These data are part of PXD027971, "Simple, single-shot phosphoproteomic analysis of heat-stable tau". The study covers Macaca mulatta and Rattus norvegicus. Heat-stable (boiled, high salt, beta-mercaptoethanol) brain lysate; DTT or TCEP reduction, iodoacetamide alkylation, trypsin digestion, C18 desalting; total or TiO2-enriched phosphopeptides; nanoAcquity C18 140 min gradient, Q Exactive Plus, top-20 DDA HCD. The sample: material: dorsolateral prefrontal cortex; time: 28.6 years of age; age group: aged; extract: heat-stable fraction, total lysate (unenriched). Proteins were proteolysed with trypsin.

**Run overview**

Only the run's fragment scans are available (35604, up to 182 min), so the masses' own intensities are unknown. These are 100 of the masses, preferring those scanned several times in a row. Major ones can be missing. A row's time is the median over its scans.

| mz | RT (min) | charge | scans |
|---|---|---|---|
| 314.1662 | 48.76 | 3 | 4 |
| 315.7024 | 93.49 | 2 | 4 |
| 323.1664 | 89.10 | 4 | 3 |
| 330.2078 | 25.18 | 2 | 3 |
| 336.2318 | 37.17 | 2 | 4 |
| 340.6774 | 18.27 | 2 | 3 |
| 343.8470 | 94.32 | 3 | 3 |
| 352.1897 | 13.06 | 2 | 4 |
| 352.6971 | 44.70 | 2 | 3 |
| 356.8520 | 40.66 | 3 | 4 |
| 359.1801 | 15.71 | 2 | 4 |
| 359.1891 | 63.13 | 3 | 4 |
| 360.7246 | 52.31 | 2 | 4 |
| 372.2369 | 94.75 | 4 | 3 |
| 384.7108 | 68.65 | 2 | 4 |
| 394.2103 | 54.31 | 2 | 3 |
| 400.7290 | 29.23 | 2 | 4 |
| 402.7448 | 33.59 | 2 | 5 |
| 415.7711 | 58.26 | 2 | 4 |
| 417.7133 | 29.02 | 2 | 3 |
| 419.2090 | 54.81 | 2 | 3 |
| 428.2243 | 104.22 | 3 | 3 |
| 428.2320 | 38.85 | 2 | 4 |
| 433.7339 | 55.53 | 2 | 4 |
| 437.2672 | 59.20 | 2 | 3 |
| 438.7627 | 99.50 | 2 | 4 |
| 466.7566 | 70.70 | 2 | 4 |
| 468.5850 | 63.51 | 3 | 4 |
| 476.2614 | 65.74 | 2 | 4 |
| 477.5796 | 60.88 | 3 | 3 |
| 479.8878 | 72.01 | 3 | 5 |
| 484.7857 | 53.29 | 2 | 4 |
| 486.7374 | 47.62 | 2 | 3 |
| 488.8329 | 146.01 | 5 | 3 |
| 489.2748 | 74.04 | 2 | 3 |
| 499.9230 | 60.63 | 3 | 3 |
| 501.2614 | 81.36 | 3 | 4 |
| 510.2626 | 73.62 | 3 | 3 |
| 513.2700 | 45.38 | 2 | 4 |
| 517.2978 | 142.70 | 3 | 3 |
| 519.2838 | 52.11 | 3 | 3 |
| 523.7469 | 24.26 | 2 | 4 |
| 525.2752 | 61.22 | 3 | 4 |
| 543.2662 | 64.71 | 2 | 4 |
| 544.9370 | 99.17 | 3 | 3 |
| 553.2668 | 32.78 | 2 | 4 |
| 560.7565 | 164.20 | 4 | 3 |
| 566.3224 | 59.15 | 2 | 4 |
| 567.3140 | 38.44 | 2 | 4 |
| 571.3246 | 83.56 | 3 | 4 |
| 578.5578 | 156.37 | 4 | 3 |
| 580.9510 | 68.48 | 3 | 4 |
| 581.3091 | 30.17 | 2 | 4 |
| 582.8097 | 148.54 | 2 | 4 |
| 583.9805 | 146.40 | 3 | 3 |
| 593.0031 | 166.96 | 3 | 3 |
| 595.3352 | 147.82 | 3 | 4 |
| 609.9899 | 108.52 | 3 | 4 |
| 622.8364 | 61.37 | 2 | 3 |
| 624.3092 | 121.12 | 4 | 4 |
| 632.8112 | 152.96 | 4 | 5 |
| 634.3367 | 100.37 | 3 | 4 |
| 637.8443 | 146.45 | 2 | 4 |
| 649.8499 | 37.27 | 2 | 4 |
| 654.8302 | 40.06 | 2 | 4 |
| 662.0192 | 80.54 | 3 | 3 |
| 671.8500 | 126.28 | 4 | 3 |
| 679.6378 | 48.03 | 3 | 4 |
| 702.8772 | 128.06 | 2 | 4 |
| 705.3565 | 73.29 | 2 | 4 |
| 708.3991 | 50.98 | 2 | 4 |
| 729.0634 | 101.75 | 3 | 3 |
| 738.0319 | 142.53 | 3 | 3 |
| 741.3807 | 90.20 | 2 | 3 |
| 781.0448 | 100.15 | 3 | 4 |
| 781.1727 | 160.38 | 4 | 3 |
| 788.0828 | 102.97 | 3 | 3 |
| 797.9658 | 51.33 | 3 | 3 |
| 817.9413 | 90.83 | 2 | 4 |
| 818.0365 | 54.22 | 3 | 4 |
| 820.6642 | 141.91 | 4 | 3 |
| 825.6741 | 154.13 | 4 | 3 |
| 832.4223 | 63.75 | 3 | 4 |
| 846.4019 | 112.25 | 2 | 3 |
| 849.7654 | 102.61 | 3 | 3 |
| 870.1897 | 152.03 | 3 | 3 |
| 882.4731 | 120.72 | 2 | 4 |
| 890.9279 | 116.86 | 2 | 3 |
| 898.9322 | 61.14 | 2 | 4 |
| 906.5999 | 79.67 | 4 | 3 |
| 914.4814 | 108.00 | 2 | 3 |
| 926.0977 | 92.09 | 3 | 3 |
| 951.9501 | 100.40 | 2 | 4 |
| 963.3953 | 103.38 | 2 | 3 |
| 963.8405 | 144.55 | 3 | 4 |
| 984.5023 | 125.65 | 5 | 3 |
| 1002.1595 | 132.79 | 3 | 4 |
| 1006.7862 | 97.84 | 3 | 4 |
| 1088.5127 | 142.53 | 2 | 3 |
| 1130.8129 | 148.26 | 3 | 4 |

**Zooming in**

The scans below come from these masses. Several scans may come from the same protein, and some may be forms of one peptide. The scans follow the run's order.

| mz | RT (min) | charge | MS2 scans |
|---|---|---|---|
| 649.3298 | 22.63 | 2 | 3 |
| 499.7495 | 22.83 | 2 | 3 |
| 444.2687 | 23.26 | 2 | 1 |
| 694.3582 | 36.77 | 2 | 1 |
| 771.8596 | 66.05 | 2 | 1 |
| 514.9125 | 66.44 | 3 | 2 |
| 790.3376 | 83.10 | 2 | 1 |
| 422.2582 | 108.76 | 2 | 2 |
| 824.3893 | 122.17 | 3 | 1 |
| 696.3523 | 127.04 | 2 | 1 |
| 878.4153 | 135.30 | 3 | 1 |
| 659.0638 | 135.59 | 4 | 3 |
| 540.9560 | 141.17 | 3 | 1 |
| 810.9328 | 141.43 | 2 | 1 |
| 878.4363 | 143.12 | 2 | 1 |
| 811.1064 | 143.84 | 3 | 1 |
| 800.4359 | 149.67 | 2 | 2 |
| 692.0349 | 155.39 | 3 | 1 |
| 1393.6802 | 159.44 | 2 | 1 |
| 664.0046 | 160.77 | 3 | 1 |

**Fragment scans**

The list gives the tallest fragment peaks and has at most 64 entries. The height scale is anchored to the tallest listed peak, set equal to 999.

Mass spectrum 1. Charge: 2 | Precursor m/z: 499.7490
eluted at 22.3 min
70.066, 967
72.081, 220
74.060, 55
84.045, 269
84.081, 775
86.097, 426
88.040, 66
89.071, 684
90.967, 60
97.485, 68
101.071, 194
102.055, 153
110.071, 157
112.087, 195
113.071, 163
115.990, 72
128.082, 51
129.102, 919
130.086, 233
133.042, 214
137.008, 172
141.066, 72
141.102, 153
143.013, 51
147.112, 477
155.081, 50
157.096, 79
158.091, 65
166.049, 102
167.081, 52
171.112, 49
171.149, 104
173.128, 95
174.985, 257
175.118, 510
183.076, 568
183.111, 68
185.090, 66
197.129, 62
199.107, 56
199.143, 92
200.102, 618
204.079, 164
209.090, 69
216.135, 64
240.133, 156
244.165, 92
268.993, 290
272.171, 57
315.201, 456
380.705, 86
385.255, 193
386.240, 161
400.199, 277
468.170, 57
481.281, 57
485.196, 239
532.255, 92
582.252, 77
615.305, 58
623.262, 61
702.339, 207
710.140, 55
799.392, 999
Peak assignments:
ion	m/z
y1 +K	147.112
y3 +PA	315.201
y4 +A	386.240
y6 +DN	615.305
y7 +S	702.339
y8 +P	799.392
y8^2	400.199
b2 +AQ	200.102
y1-18	129.102
y1-17	130.086
b2-17	183.076
internal APA	240.133
internal PSDNA	485.196
internal PSDNAP	582.252
immonium P	70.066
immonium Q-17	84.045
immonium K-17	84.081
immonium D	88.040
immonium Q	101.071
Candidates:
1. AQPSDNAPAK [0.99]

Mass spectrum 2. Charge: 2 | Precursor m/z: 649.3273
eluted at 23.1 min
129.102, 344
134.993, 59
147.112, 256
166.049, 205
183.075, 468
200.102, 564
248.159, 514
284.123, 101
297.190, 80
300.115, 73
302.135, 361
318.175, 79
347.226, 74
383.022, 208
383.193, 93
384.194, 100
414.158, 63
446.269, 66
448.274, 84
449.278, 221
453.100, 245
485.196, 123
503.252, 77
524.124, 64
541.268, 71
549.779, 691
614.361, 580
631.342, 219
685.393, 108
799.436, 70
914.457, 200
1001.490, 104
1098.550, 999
Compared with scan 1, the neutral mass is about 299.16 Da heavier. The peaks in common include scan 1's b2 and y1. Moved by the same mass: scan 1's y3 to 614.361 (y6 here), y4 to 685.393 (y7 here), y6 to 914.457 (y9 here), y7 to 1001.490 (y10 here), y8 to 1098.550 (y11 here).
Peak assignments:
ion	m/z
y1 +K	147.112
y3 +GN	318.175
y4 +K	446.269
y6 +PA	614.361
y7 +A	685.393
y8 +N	799.436
y9 +D	914.457
y10 +S	1001.490
y11 +P	1098.550
y11^2	549.779
b2 +AQ	200.102
y1-18	129.102
y11-17^2	541.268
b2-17	183.075
internal PAK	297.190
internal PSD	300.115
internal PSDN	414.158
internal PSDNA	485.196
Candidates:
1. AQPSDNAPAKGNK [0.99]

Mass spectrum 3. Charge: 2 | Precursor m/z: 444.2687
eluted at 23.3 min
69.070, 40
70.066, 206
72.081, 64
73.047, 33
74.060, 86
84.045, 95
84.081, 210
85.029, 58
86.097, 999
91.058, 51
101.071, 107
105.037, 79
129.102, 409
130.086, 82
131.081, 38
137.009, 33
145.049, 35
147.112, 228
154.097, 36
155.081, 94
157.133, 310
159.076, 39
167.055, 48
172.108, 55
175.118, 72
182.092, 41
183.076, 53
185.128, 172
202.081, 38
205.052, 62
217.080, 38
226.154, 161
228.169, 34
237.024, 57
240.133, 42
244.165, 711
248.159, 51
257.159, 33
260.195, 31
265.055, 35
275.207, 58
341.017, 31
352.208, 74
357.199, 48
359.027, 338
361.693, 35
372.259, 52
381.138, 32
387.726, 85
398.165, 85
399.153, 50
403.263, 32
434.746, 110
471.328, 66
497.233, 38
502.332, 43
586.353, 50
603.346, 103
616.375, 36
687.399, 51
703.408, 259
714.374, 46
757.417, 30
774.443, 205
Peak assignments:
ion	m/z
y1 +K	147.112
y2 +K	275.207
y3 +Q	403.263
y4 +V	502.332
y5 +N	616.375
y6 +S	703.408
y6^2	352.208
y7 +A	774.443
y7^2	387.726
b2 +IA	185.128
y1-18	129.102
y1-17	130.086
y7-17	757.417
a2	157.133
a3	244.165
internal AS-28	131.081
internal AS	159.076
internal SN	202.081
internal QK	257.159
immonium V	72.081
immonium Q-17	84.045
immonium K-17	84.081
immonium L/I	86.097
immonium Q	101.071
Candidates:
1. IASNVQKK [0.99]

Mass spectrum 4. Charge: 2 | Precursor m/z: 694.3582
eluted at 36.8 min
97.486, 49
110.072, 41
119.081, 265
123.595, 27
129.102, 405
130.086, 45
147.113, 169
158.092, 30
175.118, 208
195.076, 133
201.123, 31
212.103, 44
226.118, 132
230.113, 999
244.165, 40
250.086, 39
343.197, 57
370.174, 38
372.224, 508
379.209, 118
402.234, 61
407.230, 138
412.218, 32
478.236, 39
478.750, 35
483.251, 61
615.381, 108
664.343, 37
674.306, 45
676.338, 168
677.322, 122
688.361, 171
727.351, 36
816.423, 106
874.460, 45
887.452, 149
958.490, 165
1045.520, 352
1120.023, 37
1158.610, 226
Peak assignments:
ion	m/z
y1 +K	147.113
y3 +PQ	372.224
y6 +STQ	688.361
y7 +Q	816.423
y8 +A	887.452
y9 +A	958.490
y10 +S	1045.520
y11 +I	1158.610
b2 +TQ	230.113
b3 +I	343.197
y1-18	129.102
y1-17	130.086
b2-18	212.103
b4-18	412.218
b5-18	483.251
internal IS	201.123
internal QP	226.118
Candidates:
1. TQISAAQSTQPQK [0.90]

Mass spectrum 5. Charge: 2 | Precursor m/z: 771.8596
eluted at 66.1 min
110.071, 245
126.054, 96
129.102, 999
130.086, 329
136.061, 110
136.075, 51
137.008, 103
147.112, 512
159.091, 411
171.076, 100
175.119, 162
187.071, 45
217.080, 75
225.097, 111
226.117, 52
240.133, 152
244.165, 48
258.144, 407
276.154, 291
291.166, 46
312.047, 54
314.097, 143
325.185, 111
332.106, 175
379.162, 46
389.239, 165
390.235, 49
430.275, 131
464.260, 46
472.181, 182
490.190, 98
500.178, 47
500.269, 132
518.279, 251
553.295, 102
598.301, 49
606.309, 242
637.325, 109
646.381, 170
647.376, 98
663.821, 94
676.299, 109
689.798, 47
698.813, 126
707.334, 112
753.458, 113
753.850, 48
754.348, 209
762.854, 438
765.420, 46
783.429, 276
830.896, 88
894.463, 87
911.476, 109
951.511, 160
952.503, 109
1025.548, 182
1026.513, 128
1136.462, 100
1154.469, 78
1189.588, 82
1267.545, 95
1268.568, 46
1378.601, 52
Peak assignments:
ion	m/z
y1 +K	147.112
y2 +E	276.154
y3 +L	389.239
y4 +E	518.279
y5 +K	646.381
y6 +H	783.429
y7 +Q	911.476
y8 +N	1025.548
y9^2 +W	606.309
y10^2 +D	663.821
y11^2 +S	707.334
b2 +ES	217.080
b3 +D	332.106
b9	1154.469
b10 +L	1267.545
b11^2 +E	698.813
y1-18	129.102
y1-17	130.086
y2-18	258.144
y4-18	500.269
y6-18	765.420
y7-17	894.463
b3-18	314.097
b4-18	500.178
b9-18	1136.462
b11-18	1378.601
b11-18^2	689.798
prec-18^2	762.854
immonium H	110.071
immonium W	159.091
Candidates:
1. ESDWNQHKELEK [0.99]

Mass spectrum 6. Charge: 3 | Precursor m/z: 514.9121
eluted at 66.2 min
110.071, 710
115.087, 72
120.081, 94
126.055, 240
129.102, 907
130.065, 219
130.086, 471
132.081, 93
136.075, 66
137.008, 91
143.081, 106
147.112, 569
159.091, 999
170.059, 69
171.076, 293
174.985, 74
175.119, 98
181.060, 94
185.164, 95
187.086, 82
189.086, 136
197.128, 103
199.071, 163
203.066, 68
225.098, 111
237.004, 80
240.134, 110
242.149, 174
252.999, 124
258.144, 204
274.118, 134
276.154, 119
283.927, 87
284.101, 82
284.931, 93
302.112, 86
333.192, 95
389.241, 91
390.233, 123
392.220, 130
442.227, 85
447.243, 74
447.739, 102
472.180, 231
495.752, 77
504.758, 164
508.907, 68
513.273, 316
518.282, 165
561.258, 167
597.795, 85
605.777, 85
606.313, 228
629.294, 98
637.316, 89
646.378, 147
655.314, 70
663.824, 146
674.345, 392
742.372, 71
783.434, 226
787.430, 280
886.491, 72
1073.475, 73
Same neutral mass as scan 5, at another charge and at about the same time. Shared peaks include scan 5's y1, y2, y3, y4, y5, y6, y9^2 and y10^2.
Peak assignments:
ion	m/z
y1 +K	147.112
y2 +E	276.154
y3 +L	389.241
y4 +E	518.282
y5 +K	646.378
y6 +H	783.434
y6^2	392.220
y8^2 +NQ	513.273
y9^2 +W	606.313
y10^2 +D	663.824
y1-18	129.102
y1-17	130.086
y2-18	258.144
y7-18^2	447.243
y7-17^2	447.739
y8-17^2	504.758
y9-17^2	597.795
y10-17^2	655.314
b2-18	199.071
a2	189.086
prec-18^3	508.907
internal SD	203.066
internal DW-28	274.118
internal DW	302.112
immonium H	110.071
immonium W	159.091
Candidates:
1. ESDWNQHKELEK [0.99]

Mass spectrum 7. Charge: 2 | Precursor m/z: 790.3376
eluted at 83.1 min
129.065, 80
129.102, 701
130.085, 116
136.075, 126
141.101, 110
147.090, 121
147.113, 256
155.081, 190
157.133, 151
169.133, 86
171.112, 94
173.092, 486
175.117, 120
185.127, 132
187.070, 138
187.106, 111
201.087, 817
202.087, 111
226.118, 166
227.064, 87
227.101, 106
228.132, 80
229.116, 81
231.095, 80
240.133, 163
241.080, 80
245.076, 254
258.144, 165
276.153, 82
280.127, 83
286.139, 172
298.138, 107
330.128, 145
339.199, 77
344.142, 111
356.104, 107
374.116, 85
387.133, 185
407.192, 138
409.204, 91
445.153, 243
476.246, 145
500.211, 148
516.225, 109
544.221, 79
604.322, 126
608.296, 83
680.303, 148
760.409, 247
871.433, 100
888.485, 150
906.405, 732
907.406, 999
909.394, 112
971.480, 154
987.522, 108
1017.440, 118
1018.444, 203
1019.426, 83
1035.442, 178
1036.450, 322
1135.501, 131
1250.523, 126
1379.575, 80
Peak assignments: no ion series assigned
Candidates: no confident match

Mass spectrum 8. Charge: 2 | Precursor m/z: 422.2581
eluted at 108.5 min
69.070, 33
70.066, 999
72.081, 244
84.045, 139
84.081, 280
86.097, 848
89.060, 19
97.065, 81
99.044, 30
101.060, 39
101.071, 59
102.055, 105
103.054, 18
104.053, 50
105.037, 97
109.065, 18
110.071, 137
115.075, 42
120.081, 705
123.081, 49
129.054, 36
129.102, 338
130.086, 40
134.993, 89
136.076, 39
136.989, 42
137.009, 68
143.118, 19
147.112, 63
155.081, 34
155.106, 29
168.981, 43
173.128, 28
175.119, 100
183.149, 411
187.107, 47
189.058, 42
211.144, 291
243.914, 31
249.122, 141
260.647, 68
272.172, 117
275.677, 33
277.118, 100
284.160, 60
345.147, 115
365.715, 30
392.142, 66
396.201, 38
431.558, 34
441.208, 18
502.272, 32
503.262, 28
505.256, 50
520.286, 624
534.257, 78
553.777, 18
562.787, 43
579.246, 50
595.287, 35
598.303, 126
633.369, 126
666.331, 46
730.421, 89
Peak assignments:
ion	m/z
y1 +R	175.119
y4 +PTF	520.286
y4^2	260.647
y5 +L	633.369
y6 +P	730.421
y6^2	365.715
b2 +LP	211.144
y4-18	502.272
y4-17	503.262
a2	183.149
internal TF	249.122
immonium P	70.066
immonium L/I	86.097
immonium F	120.081
Candidates:
1. LPLPTFR [0.85]

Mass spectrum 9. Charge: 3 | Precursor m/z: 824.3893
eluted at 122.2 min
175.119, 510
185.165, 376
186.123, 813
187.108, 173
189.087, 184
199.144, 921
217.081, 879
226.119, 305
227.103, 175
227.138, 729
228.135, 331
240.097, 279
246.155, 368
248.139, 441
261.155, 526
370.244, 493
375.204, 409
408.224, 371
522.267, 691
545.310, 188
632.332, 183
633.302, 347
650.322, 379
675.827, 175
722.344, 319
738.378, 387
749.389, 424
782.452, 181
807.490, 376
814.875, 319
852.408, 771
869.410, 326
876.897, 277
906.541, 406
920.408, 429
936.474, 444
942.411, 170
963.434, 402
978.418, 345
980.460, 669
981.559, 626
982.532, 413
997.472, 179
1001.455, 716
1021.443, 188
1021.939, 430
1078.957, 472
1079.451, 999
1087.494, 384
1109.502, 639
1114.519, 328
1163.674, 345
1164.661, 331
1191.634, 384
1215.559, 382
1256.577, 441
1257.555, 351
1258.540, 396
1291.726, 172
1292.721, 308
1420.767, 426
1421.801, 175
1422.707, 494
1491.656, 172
Peak assignments:
ion	m/z
y2 +NK	261.155
y3 +F	408.224
y4 +N	522.267
y5 +Q	650.322
y6 +V	749.389
y6^2	375.204
y7 +C	852.408
y8 +Q	980.460
y9 +E	1109.502
y10 +F	1256.577
b4	370.244
y5-17	633.302
y8-17	963.434
y15-18^2	920.408
Candidates:
1. LGKADETKDEQFEQCVQNFNK [0.99]

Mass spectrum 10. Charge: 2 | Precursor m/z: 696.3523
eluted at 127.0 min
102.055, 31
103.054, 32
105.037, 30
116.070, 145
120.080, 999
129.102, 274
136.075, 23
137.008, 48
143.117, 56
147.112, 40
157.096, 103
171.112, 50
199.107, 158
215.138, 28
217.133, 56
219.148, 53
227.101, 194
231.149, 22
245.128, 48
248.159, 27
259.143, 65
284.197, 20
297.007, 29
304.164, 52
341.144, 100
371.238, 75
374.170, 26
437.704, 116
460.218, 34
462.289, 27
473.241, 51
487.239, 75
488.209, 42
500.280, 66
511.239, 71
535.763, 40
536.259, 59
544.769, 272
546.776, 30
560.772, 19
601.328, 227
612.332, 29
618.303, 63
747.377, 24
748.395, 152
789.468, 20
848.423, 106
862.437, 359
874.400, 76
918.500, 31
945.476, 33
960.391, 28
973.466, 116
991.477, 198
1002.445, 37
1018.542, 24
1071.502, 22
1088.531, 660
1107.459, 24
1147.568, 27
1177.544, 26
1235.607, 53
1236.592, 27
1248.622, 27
Peak assignments:
ion	m/z
y1 +P	116.070
y2 +V	215.138
y3 +R	371.238
y4 +E	500.280
y5 +T	601.328
y6 +F	748.395
y7 +N	862.437
y8 +E	991.477
y9 +P	1088.531
y9^2	544.769
y10 +F	1235.607
y10^2	618.303
b2 +GV	157.096
b3 +F	304.164
y8-18	973.466
y8-18^2	487.239
y9-17	1071.502
y9-18^2	535.763
y9-17^2	536.259
b8-18	874.400
a2	129.102
internal PE-28	199.107
internal FP-28	217.133
internal PE	227.101
internal FP	245.128
internal PEN	341.144
internal FPE	374.170
internal FPEN	488.209
immonium E	102.055
immonium F	120.080
Candidates:
1. GVFPENFTERVP [0.99]

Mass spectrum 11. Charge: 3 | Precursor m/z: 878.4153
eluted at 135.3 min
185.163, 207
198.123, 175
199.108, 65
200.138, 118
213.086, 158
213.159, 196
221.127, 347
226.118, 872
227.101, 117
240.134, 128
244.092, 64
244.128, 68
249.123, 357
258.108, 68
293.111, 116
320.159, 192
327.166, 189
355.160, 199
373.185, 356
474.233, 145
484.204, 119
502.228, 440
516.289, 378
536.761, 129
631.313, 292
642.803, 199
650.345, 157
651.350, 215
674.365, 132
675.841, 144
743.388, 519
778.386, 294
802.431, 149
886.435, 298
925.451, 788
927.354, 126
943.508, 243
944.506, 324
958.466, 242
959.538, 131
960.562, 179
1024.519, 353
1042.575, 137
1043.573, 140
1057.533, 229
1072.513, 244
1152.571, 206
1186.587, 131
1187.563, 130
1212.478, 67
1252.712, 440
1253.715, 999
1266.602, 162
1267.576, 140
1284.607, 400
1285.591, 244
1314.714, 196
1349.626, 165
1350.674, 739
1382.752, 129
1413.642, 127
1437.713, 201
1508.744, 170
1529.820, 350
Peak assignments:
ion	m/z
y8	886.435
y9 +W	1072.513
y9^2	536.761
y11 +PD	1284.607
y11^2	642.803
y12 +E	1413.642
b8	958.466
b9 +V	1057.533
b11 +YE	1349.626
y2-17	244.128
y11-18	1266.602
y11-17	1267.576
Candidates:
1. KLNECLQEVYEPDWPGRDEANK [0.90]

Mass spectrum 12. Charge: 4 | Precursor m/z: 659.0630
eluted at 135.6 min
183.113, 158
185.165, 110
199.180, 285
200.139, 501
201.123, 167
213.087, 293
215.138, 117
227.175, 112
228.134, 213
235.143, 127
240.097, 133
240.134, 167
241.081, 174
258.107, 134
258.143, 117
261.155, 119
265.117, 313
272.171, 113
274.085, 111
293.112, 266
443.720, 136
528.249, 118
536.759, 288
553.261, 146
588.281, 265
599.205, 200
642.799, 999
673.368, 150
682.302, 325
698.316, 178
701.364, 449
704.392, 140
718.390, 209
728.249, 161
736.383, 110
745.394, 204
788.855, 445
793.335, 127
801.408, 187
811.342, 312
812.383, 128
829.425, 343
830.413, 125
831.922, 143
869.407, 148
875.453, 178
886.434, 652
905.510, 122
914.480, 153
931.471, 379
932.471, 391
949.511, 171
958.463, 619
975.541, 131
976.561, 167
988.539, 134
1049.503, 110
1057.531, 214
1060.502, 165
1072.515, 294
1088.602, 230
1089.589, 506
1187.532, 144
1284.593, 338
The same neutral mass as scan 11, at another charge and at about the same time. Recurring here: scan 11's b8, b9, y8, y9, y9^2, y11 and y11^2.
Peak assignments:
ion	m/z
y2 +NK	261.155
y8	886.434
y8^2	443.720
y9 +W	1072.515
y9^2	536.759
y10 +D	1187.532
y11 +P	1284.593
y11^2	642.799
y13^2 +YE	788.855
b5	588.281
b6 +L	701.364
b7 +Q	829.425
b8 +E	958.463
b9 +V	1057.531
y8-17	869.407
y9-17^2	528.249
y12-18^2	698.316
a6	673.368
Candidates:
1. KLNECLQEVYEPDWPGRDEANK [0.90]

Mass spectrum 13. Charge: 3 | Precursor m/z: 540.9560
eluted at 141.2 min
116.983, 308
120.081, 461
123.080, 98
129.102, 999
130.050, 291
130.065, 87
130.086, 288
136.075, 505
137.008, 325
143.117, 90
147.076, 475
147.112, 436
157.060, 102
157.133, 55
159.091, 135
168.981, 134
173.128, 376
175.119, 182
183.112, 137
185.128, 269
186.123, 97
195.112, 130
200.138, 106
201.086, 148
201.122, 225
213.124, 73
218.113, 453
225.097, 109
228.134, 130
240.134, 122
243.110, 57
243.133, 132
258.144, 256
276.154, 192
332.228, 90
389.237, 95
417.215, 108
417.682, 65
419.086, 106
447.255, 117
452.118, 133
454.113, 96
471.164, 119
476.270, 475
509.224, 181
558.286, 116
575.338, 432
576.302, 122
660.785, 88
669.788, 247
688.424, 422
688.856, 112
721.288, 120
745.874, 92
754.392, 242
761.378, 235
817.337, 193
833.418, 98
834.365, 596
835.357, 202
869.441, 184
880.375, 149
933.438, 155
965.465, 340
Peak assignments:
ion	m/z
y1 +K	147.112
y2 +E	276.154
y3 +L	389.237
y4 +S	476.270
y5 +V	575.338
y6 +L	688.424
y13^2	754.392
b2 +LN	228.134
b7	834.365
b8 +V	933.438
y1-18	129.102
y1-17	130.086
y2-18	258.144
y12-17^2	688.856
y13-17^2	745.874
b7-17	817.337
a2	200.138
Candidates:
1. LNQNLNDVLVSLEK plus a sodium ion in place of a proton (+21.982 Da), site not determined [0.90]

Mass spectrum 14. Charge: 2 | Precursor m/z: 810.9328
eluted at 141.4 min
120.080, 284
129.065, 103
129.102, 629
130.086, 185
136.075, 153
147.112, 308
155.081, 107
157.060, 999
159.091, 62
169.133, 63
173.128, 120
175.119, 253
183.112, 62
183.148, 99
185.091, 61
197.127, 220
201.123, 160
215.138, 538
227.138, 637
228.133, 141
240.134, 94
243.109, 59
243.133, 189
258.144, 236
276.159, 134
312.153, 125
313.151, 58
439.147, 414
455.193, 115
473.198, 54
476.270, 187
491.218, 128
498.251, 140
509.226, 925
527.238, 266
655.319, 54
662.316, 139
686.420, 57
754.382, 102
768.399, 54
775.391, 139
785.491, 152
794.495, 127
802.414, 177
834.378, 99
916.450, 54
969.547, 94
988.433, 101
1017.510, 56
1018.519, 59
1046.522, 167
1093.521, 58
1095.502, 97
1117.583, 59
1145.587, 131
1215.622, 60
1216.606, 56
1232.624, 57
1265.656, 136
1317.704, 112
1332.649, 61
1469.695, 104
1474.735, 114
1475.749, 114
Same neutral mass as scan 13, in a different charge state and at about the same time. The peaks in common include scan 13's b2, b7, y1, y2, y4 and y13^2.
Peak assignments:
ion	m/z
y1 +K	147.112
y2 +E	276.159
y4 +SL	476.270
y11	1265.656
y13^2 +NQ	754.382
b2 +LN	228.133
b7	834.378
b9 +VL	1046.522
b10 +V	1145.587
b11 +S	1232.624
b13 +LE	1474.735
y1-18	129.102
y1-17	130.086
y2-18	258.144
a9	1018.519
prec-17^2	802.414
b13 iso1	1475.749
Candidates:
1. LNQNLNDVLVSLEK with a sodium ion in place of a proton (+21.982 Da); the site is not settled [0.90]

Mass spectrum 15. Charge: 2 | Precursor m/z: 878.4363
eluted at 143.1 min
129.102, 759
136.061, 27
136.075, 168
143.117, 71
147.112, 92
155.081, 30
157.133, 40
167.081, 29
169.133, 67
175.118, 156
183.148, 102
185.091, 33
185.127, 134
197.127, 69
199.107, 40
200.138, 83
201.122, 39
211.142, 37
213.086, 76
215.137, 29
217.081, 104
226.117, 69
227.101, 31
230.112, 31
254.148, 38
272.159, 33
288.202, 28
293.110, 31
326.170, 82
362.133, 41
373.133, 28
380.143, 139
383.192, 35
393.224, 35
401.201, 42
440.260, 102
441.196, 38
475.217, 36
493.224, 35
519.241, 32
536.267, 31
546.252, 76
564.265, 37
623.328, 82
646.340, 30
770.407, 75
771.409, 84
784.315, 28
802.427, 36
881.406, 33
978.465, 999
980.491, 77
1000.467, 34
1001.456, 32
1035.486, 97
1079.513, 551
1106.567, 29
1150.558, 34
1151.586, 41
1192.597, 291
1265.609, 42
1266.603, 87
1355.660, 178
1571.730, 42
Peak assignments:
ion	m/z
y1 +R	175.118
y3 +AF	393.224
y5 +MV	623.328
y7 +EE	881.406
y8 +P	978.465
y9 +T	1079.513
y10 +L	1192.597
y11 +Y	1355.660
y13 +SE	1571.730
b2 +LA	185.127
b3 +S	272.159
b4 +E	401.201
b5 +Y	564.265
b3-18	254.148
b4-18	383.192
b5-18	546.252
a2	157.133
a5	536.267
internal LT-18	197.127
internal TP	199.107
internal LT	215.137
internal SE	217.081
internal PE	227.101
internal EY	293.110
internal SEY-18	362.133
internal SEY	380.143
internal SEYL	493.224
immonium Y	136.075
Candidates:
1. LASEYLTPEEMVAFR [0.99]

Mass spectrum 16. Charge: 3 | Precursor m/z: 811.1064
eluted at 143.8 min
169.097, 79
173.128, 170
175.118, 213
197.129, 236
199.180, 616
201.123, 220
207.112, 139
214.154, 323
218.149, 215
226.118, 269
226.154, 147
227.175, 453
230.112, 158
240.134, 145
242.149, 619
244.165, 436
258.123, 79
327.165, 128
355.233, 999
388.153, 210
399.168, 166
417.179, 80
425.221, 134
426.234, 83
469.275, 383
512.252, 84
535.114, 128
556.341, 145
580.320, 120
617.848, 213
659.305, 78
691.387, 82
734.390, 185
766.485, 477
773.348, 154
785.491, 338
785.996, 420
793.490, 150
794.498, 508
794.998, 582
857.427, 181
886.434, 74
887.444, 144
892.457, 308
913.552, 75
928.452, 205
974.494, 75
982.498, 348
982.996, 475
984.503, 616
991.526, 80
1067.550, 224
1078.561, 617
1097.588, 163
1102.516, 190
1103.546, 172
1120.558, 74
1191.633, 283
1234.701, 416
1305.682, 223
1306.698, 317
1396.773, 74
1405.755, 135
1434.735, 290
Peak assignments:
ion	m/z
y2 +PK	244.165
y4 +PQ	469.275
y6 +HQ	734.390
y8 +SA	892.457
y9 +V	991.526
y10 +S	1078.561
y11 +I	1191.633
y12 +N	1305.682
y13 +E	1434.735
y18^2	982.498
b2 +LL	227.175
b3 +Q	355.233
y2-18	226.154
y9-17	974.494
a2	199.180
internal PSMT	417.179
internal QLPS	426.234
internal PSMTIE	659.305
y18^2 iso1	982.996
Candidates:
1. LLQLPSMTIENISVSAHQPQPK [0.99]
Probable second peptide in the scan: AGIFPSHFPLPAAVAK, 2+, precursor 811.95. Ions: y2 218.149, b3 242.149, y6 556.341, y8 766.485, b8 857.427, y9 913.552, b13 1306.698, b14 1405.755

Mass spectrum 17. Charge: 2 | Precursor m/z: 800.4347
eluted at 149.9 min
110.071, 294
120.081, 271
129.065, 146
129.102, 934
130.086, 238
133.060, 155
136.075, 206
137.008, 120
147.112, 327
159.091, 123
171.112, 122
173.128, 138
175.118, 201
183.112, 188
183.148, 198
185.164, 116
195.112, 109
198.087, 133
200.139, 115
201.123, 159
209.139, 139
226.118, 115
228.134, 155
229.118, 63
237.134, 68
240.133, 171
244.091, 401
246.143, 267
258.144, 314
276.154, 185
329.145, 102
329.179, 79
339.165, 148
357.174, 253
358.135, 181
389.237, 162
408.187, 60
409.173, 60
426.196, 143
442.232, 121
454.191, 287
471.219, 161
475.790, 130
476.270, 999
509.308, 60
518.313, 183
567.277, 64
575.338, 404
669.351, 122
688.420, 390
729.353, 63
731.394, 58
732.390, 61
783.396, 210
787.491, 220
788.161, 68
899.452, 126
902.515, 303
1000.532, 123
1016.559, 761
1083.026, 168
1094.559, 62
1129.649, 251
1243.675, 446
Relative to scan 13, the neutral mass is about 20.99 Da lighter. Shared peaks include that scan's y1, y2, y3, y4, y5 and y6.
Peak assignments:
ion	m/z
y1 +K	147.112
y2 +E	276.154
y3 +L	389.237
y4 +S	476.270
y5 +V	575.338
y6 +L	688.420
y7 +V	787.491
y8 +D	902.515
y9 +N	1016.559
y10 +L	1129.649
y11 +N	1243.675
b2 +LN[Deamidated]	229.118
b3 +Q	357.174
b4 +N	471.219
y1-18	129.102
y1-17	130.086
y2-18	258.144
b3-18	339.165
b4-17	454.191
b5-17	567.277
a2	201.123
a3	329.179
internal NL-28	200.139
internal NL	228.134
internal N[Deamidated]Q	244.091
internal NDV	329.145
internal N[Deamidated]QN	358.135
Candidates:
1. LN[Deamidated]QNLNDVLVSLEK [0.95]

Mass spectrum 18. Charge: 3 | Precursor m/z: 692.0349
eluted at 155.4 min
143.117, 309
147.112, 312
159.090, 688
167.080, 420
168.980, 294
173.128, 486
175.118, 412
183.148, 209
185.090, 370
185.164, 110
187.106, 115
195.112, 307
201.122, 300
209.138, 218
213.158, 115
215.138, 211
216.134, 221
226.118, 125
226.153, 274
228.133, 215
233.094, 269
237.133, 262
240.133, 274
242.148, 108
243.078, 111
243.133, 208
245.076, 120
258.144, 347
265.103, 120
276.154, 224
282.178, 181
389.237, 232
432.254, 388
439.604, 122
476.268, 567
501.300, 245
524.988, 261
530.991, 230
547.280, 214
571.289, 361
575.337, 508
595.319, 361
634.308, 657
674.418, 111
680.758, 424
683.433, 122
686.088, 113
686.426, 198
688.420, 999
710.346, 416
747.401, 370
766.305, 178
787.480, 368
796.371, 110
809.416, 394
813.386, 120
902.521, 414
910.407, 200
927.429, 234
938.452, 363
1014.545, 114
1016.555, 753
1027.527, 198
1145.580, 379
Compared with scan 14, the neutral mass is about 453.23 Da heavier. Shared peaks include that scan's y1, y2 and y4.
Peak assignments:
ion	m/z
y1 +K	147.112
y2 +E	276.154
y3 +L	389.237
y4 +S	476.268
y5 +V	575.337
y6 +L	688.420
y7 +V	787.480
y8 +D	902.521
y9 +N	1016.555
y2-18	258.144
b2-18	243.078
b5-18	571.289
b7-18	813.386
b8-18	927.429
a2	233.094
Candidates:
1. EMSKLNQNLNDVLVSLEK [0.99]

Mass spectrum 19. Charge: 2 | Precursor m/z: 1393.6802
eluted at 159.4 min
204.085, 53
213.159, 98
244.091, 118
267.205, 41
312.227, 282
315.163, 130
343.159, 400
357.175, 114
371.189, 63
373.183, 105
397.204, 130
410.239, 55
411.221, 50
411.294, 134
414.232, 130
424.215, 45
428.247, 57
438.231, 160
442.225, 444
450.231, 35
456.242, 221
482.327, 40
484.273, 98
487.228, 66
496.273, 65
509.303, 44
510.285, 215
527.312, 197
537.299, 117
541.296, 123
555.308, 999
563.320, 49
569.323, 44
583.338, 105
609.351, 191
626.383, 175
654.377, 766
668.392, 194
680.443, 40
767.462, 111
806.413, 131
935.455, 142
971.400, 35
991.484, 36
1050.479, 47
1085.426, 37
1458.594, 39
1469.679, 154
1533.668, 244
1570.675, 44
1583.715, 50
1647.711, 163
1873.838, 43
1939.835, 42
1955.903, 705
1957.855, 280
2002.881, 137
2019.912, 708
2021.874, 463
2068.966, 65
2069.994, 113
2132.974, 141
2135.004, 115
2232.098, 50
Peak assignments:
ion	m/z
y4	450.231
y5 +L	563.320
y7 +GW	806.413
y8 +E	935.455
y9 +D	1050.479
y13	1533.668
y14 +N	1647.711
y17 +PFQ	2019.912
y18 +I	2132.974
b3 +AGD	244.091
b4 +V	343.159
b5 +V	442.225
b6 +L	555.308
b7 +V	654.377
b8 +I	767.462
y13-64	1469.679
y14-64	1583.715
y17-64	1955.903
y17-17	2002.881
y18-64	2068.966
b5-18	424.215
b6-18	537.299
a4	315.163
a5	414.232
a6	527.312
a7	626.383
internal VL	213.159
internal VVL	312.227
internal GDVV	371.189
internal PFQ	373.183
internal VVLV	411.294
internal PFQN	487.228
Candidates:
1. AGDVVLVIPFQNPEEQDEGWLM[Oxidation]GVK [0.90]

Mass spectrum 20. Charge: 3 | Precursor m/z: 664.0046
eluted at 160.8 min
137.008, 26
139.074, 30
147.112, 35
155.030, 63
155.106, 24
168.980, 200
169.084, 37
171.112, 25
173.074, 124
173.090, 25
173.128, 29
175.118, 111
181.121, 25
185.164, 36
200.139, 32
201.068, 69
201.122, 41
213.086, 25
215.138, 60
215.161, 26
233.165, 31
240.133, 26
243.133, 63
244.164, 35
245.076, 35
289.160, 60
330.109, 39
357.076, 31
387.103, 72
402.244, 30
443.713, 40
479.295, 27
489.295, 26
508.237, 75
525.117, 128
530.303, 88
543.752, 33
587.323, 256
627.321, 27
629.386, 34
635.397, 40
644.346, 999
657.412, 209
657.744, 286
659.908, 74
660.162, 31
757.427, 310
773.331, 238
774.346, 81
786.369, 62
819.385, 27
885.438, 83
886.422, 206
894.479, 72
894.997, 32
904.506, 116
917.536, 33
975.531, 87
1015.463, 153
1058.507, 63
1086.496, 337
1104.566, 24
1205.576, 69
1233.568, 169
Peak assignments:
ion	m/z
y1 +R	175.118
y3 +GG	289.160
y4 +L	402.244
y6 +GA	530.303
y7 +G	587.323
y8 +G	644.346
y9 +L	757.427
y10 +F	904.506
y11 +A	975.531
y12 +E	1104.566
b7	773.331
b8 +L	886.422
b8^2	443.713
b9 +E	1015.463
b9^2	508.237
b10 +A	1086.496
b10^2	543.752
b11 +F	1233.568
y8-17	627.321
b16-17^2	786.369
a10	1058.507
a11	1205.576
internal LG	171.112
internal TA	173.090
internal EL-28	215.138
internal EL	243.133
internal DE	245.076
Candidates:
1. ERTAADELEAFLGGGALGGR [0.99]

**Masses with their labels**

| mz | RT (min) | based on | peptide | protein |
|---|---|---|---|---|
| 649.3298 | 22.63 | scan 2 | AQPSDNAPAKGNK | Myc box-dependent-interacting protein 1 (G7NB43) |
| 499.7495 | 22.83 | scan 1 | AQPSDNAPAK | Myc box-dependent-interacting protein 1 (G7NB43) |
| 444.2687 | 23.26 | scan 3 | IASNVQKK | Myc box-dependent-interacting protein 1 (G7NB43) |
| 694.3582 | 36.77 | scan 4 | TQISAAQSTQPQK | UBAP2 |
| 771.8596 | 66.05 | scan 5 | ESDWNQHKELEK | Myc box-dependent-interacting protein 1 (G7NB43) |
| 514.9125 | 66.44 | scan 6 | ESDWNQHKELEK | Myc box-dependent-interacting protein 1 (G7NB43) |
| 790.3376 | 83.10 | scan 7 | not assigned | - |
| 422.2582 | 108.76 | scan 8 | LPLPTFR | C9orf86 |
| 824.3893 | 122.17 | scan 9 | LGKADETKDEQFEQCVQNFNK | Myc box-dependent-interacting protein 1 (G7NB43) |
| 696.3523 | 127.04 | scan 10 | GVFPENFTERVP | Myc box-dependent-interacting protein 1 (G7NB43) |
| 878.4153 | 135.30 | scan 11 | KLNECLQEVYEPDWPGRDEANK | Myc box-dependent-interacting protein 1 (G7NB43) |
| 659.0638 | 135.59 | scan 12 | KLNECLQEVYEPDWPGRDEANK | Myc box-dependent-interacting protein 1 (G7NB43) |
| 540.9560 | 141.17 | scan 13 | LNQNLNDVLVSLEK and a sodium ion in place of a proton (+21.982 Da), position not fixed by the fragments | Myc box-dependent-interacting protein 1 (G7NB43) |
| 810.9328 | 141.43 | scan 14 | LNQNLNDVLVSLEK plus a sodium ion in place of a proton (+21.982 Da), site not determined | Myc box-dependent-interacting protein 1 (G7NB43) |
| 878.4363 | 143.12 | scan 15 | LASEYLTPEEMVAFR | SART1 |
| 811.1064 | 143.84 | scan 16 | LLQLPSMTIENISVSAHQPQPK | UBAP2 |
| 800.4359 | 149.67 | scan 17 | LN[Deamidated]QNLNDVLVSLEK | Myc box-dependent-interacting protein 1 (G7NB43) |
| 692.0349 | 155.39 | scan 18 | EMSKLNQNLNDVLVSLEK | Myc box-dependent-interacting protein 1 (G7NB43) |
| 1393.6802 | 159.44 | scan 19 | AGDVVLVIPFQNPEEQDEGWLM[Oxidation]GVK | Myc box-dependent-interacting protein 1 (G7NB43) |
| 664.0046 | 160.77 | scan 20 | ERTAADELEAFLGGGALGGR | C9orf86 |

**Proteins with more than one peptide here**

- Scans 1, 2, 3, 5, 6, 9, 10, 11, 12, 13, 14, 17, 18 and 19: 10 peptides of Myc box-dependent-interacting protein 1 (EGK_05768, G7NB43). These scans cover residues 14-21, 33-53, 81-102, 255-272, 283-295, 543-579 and 582-593 of its 593 residues.
- Scans 4 and 16: 2 peptides of Ubiquitin-associated protein 2 (UBAP2, H9ZB74). These scans cover residues 17-29 and 480-501 of its 1126 residues.
- Scans 8 and 20: 2 peptides of Rab-like protein 6 (C9orf86, I0FT90). These scans cover residues 614-620 and 699-718 of its 728 residues.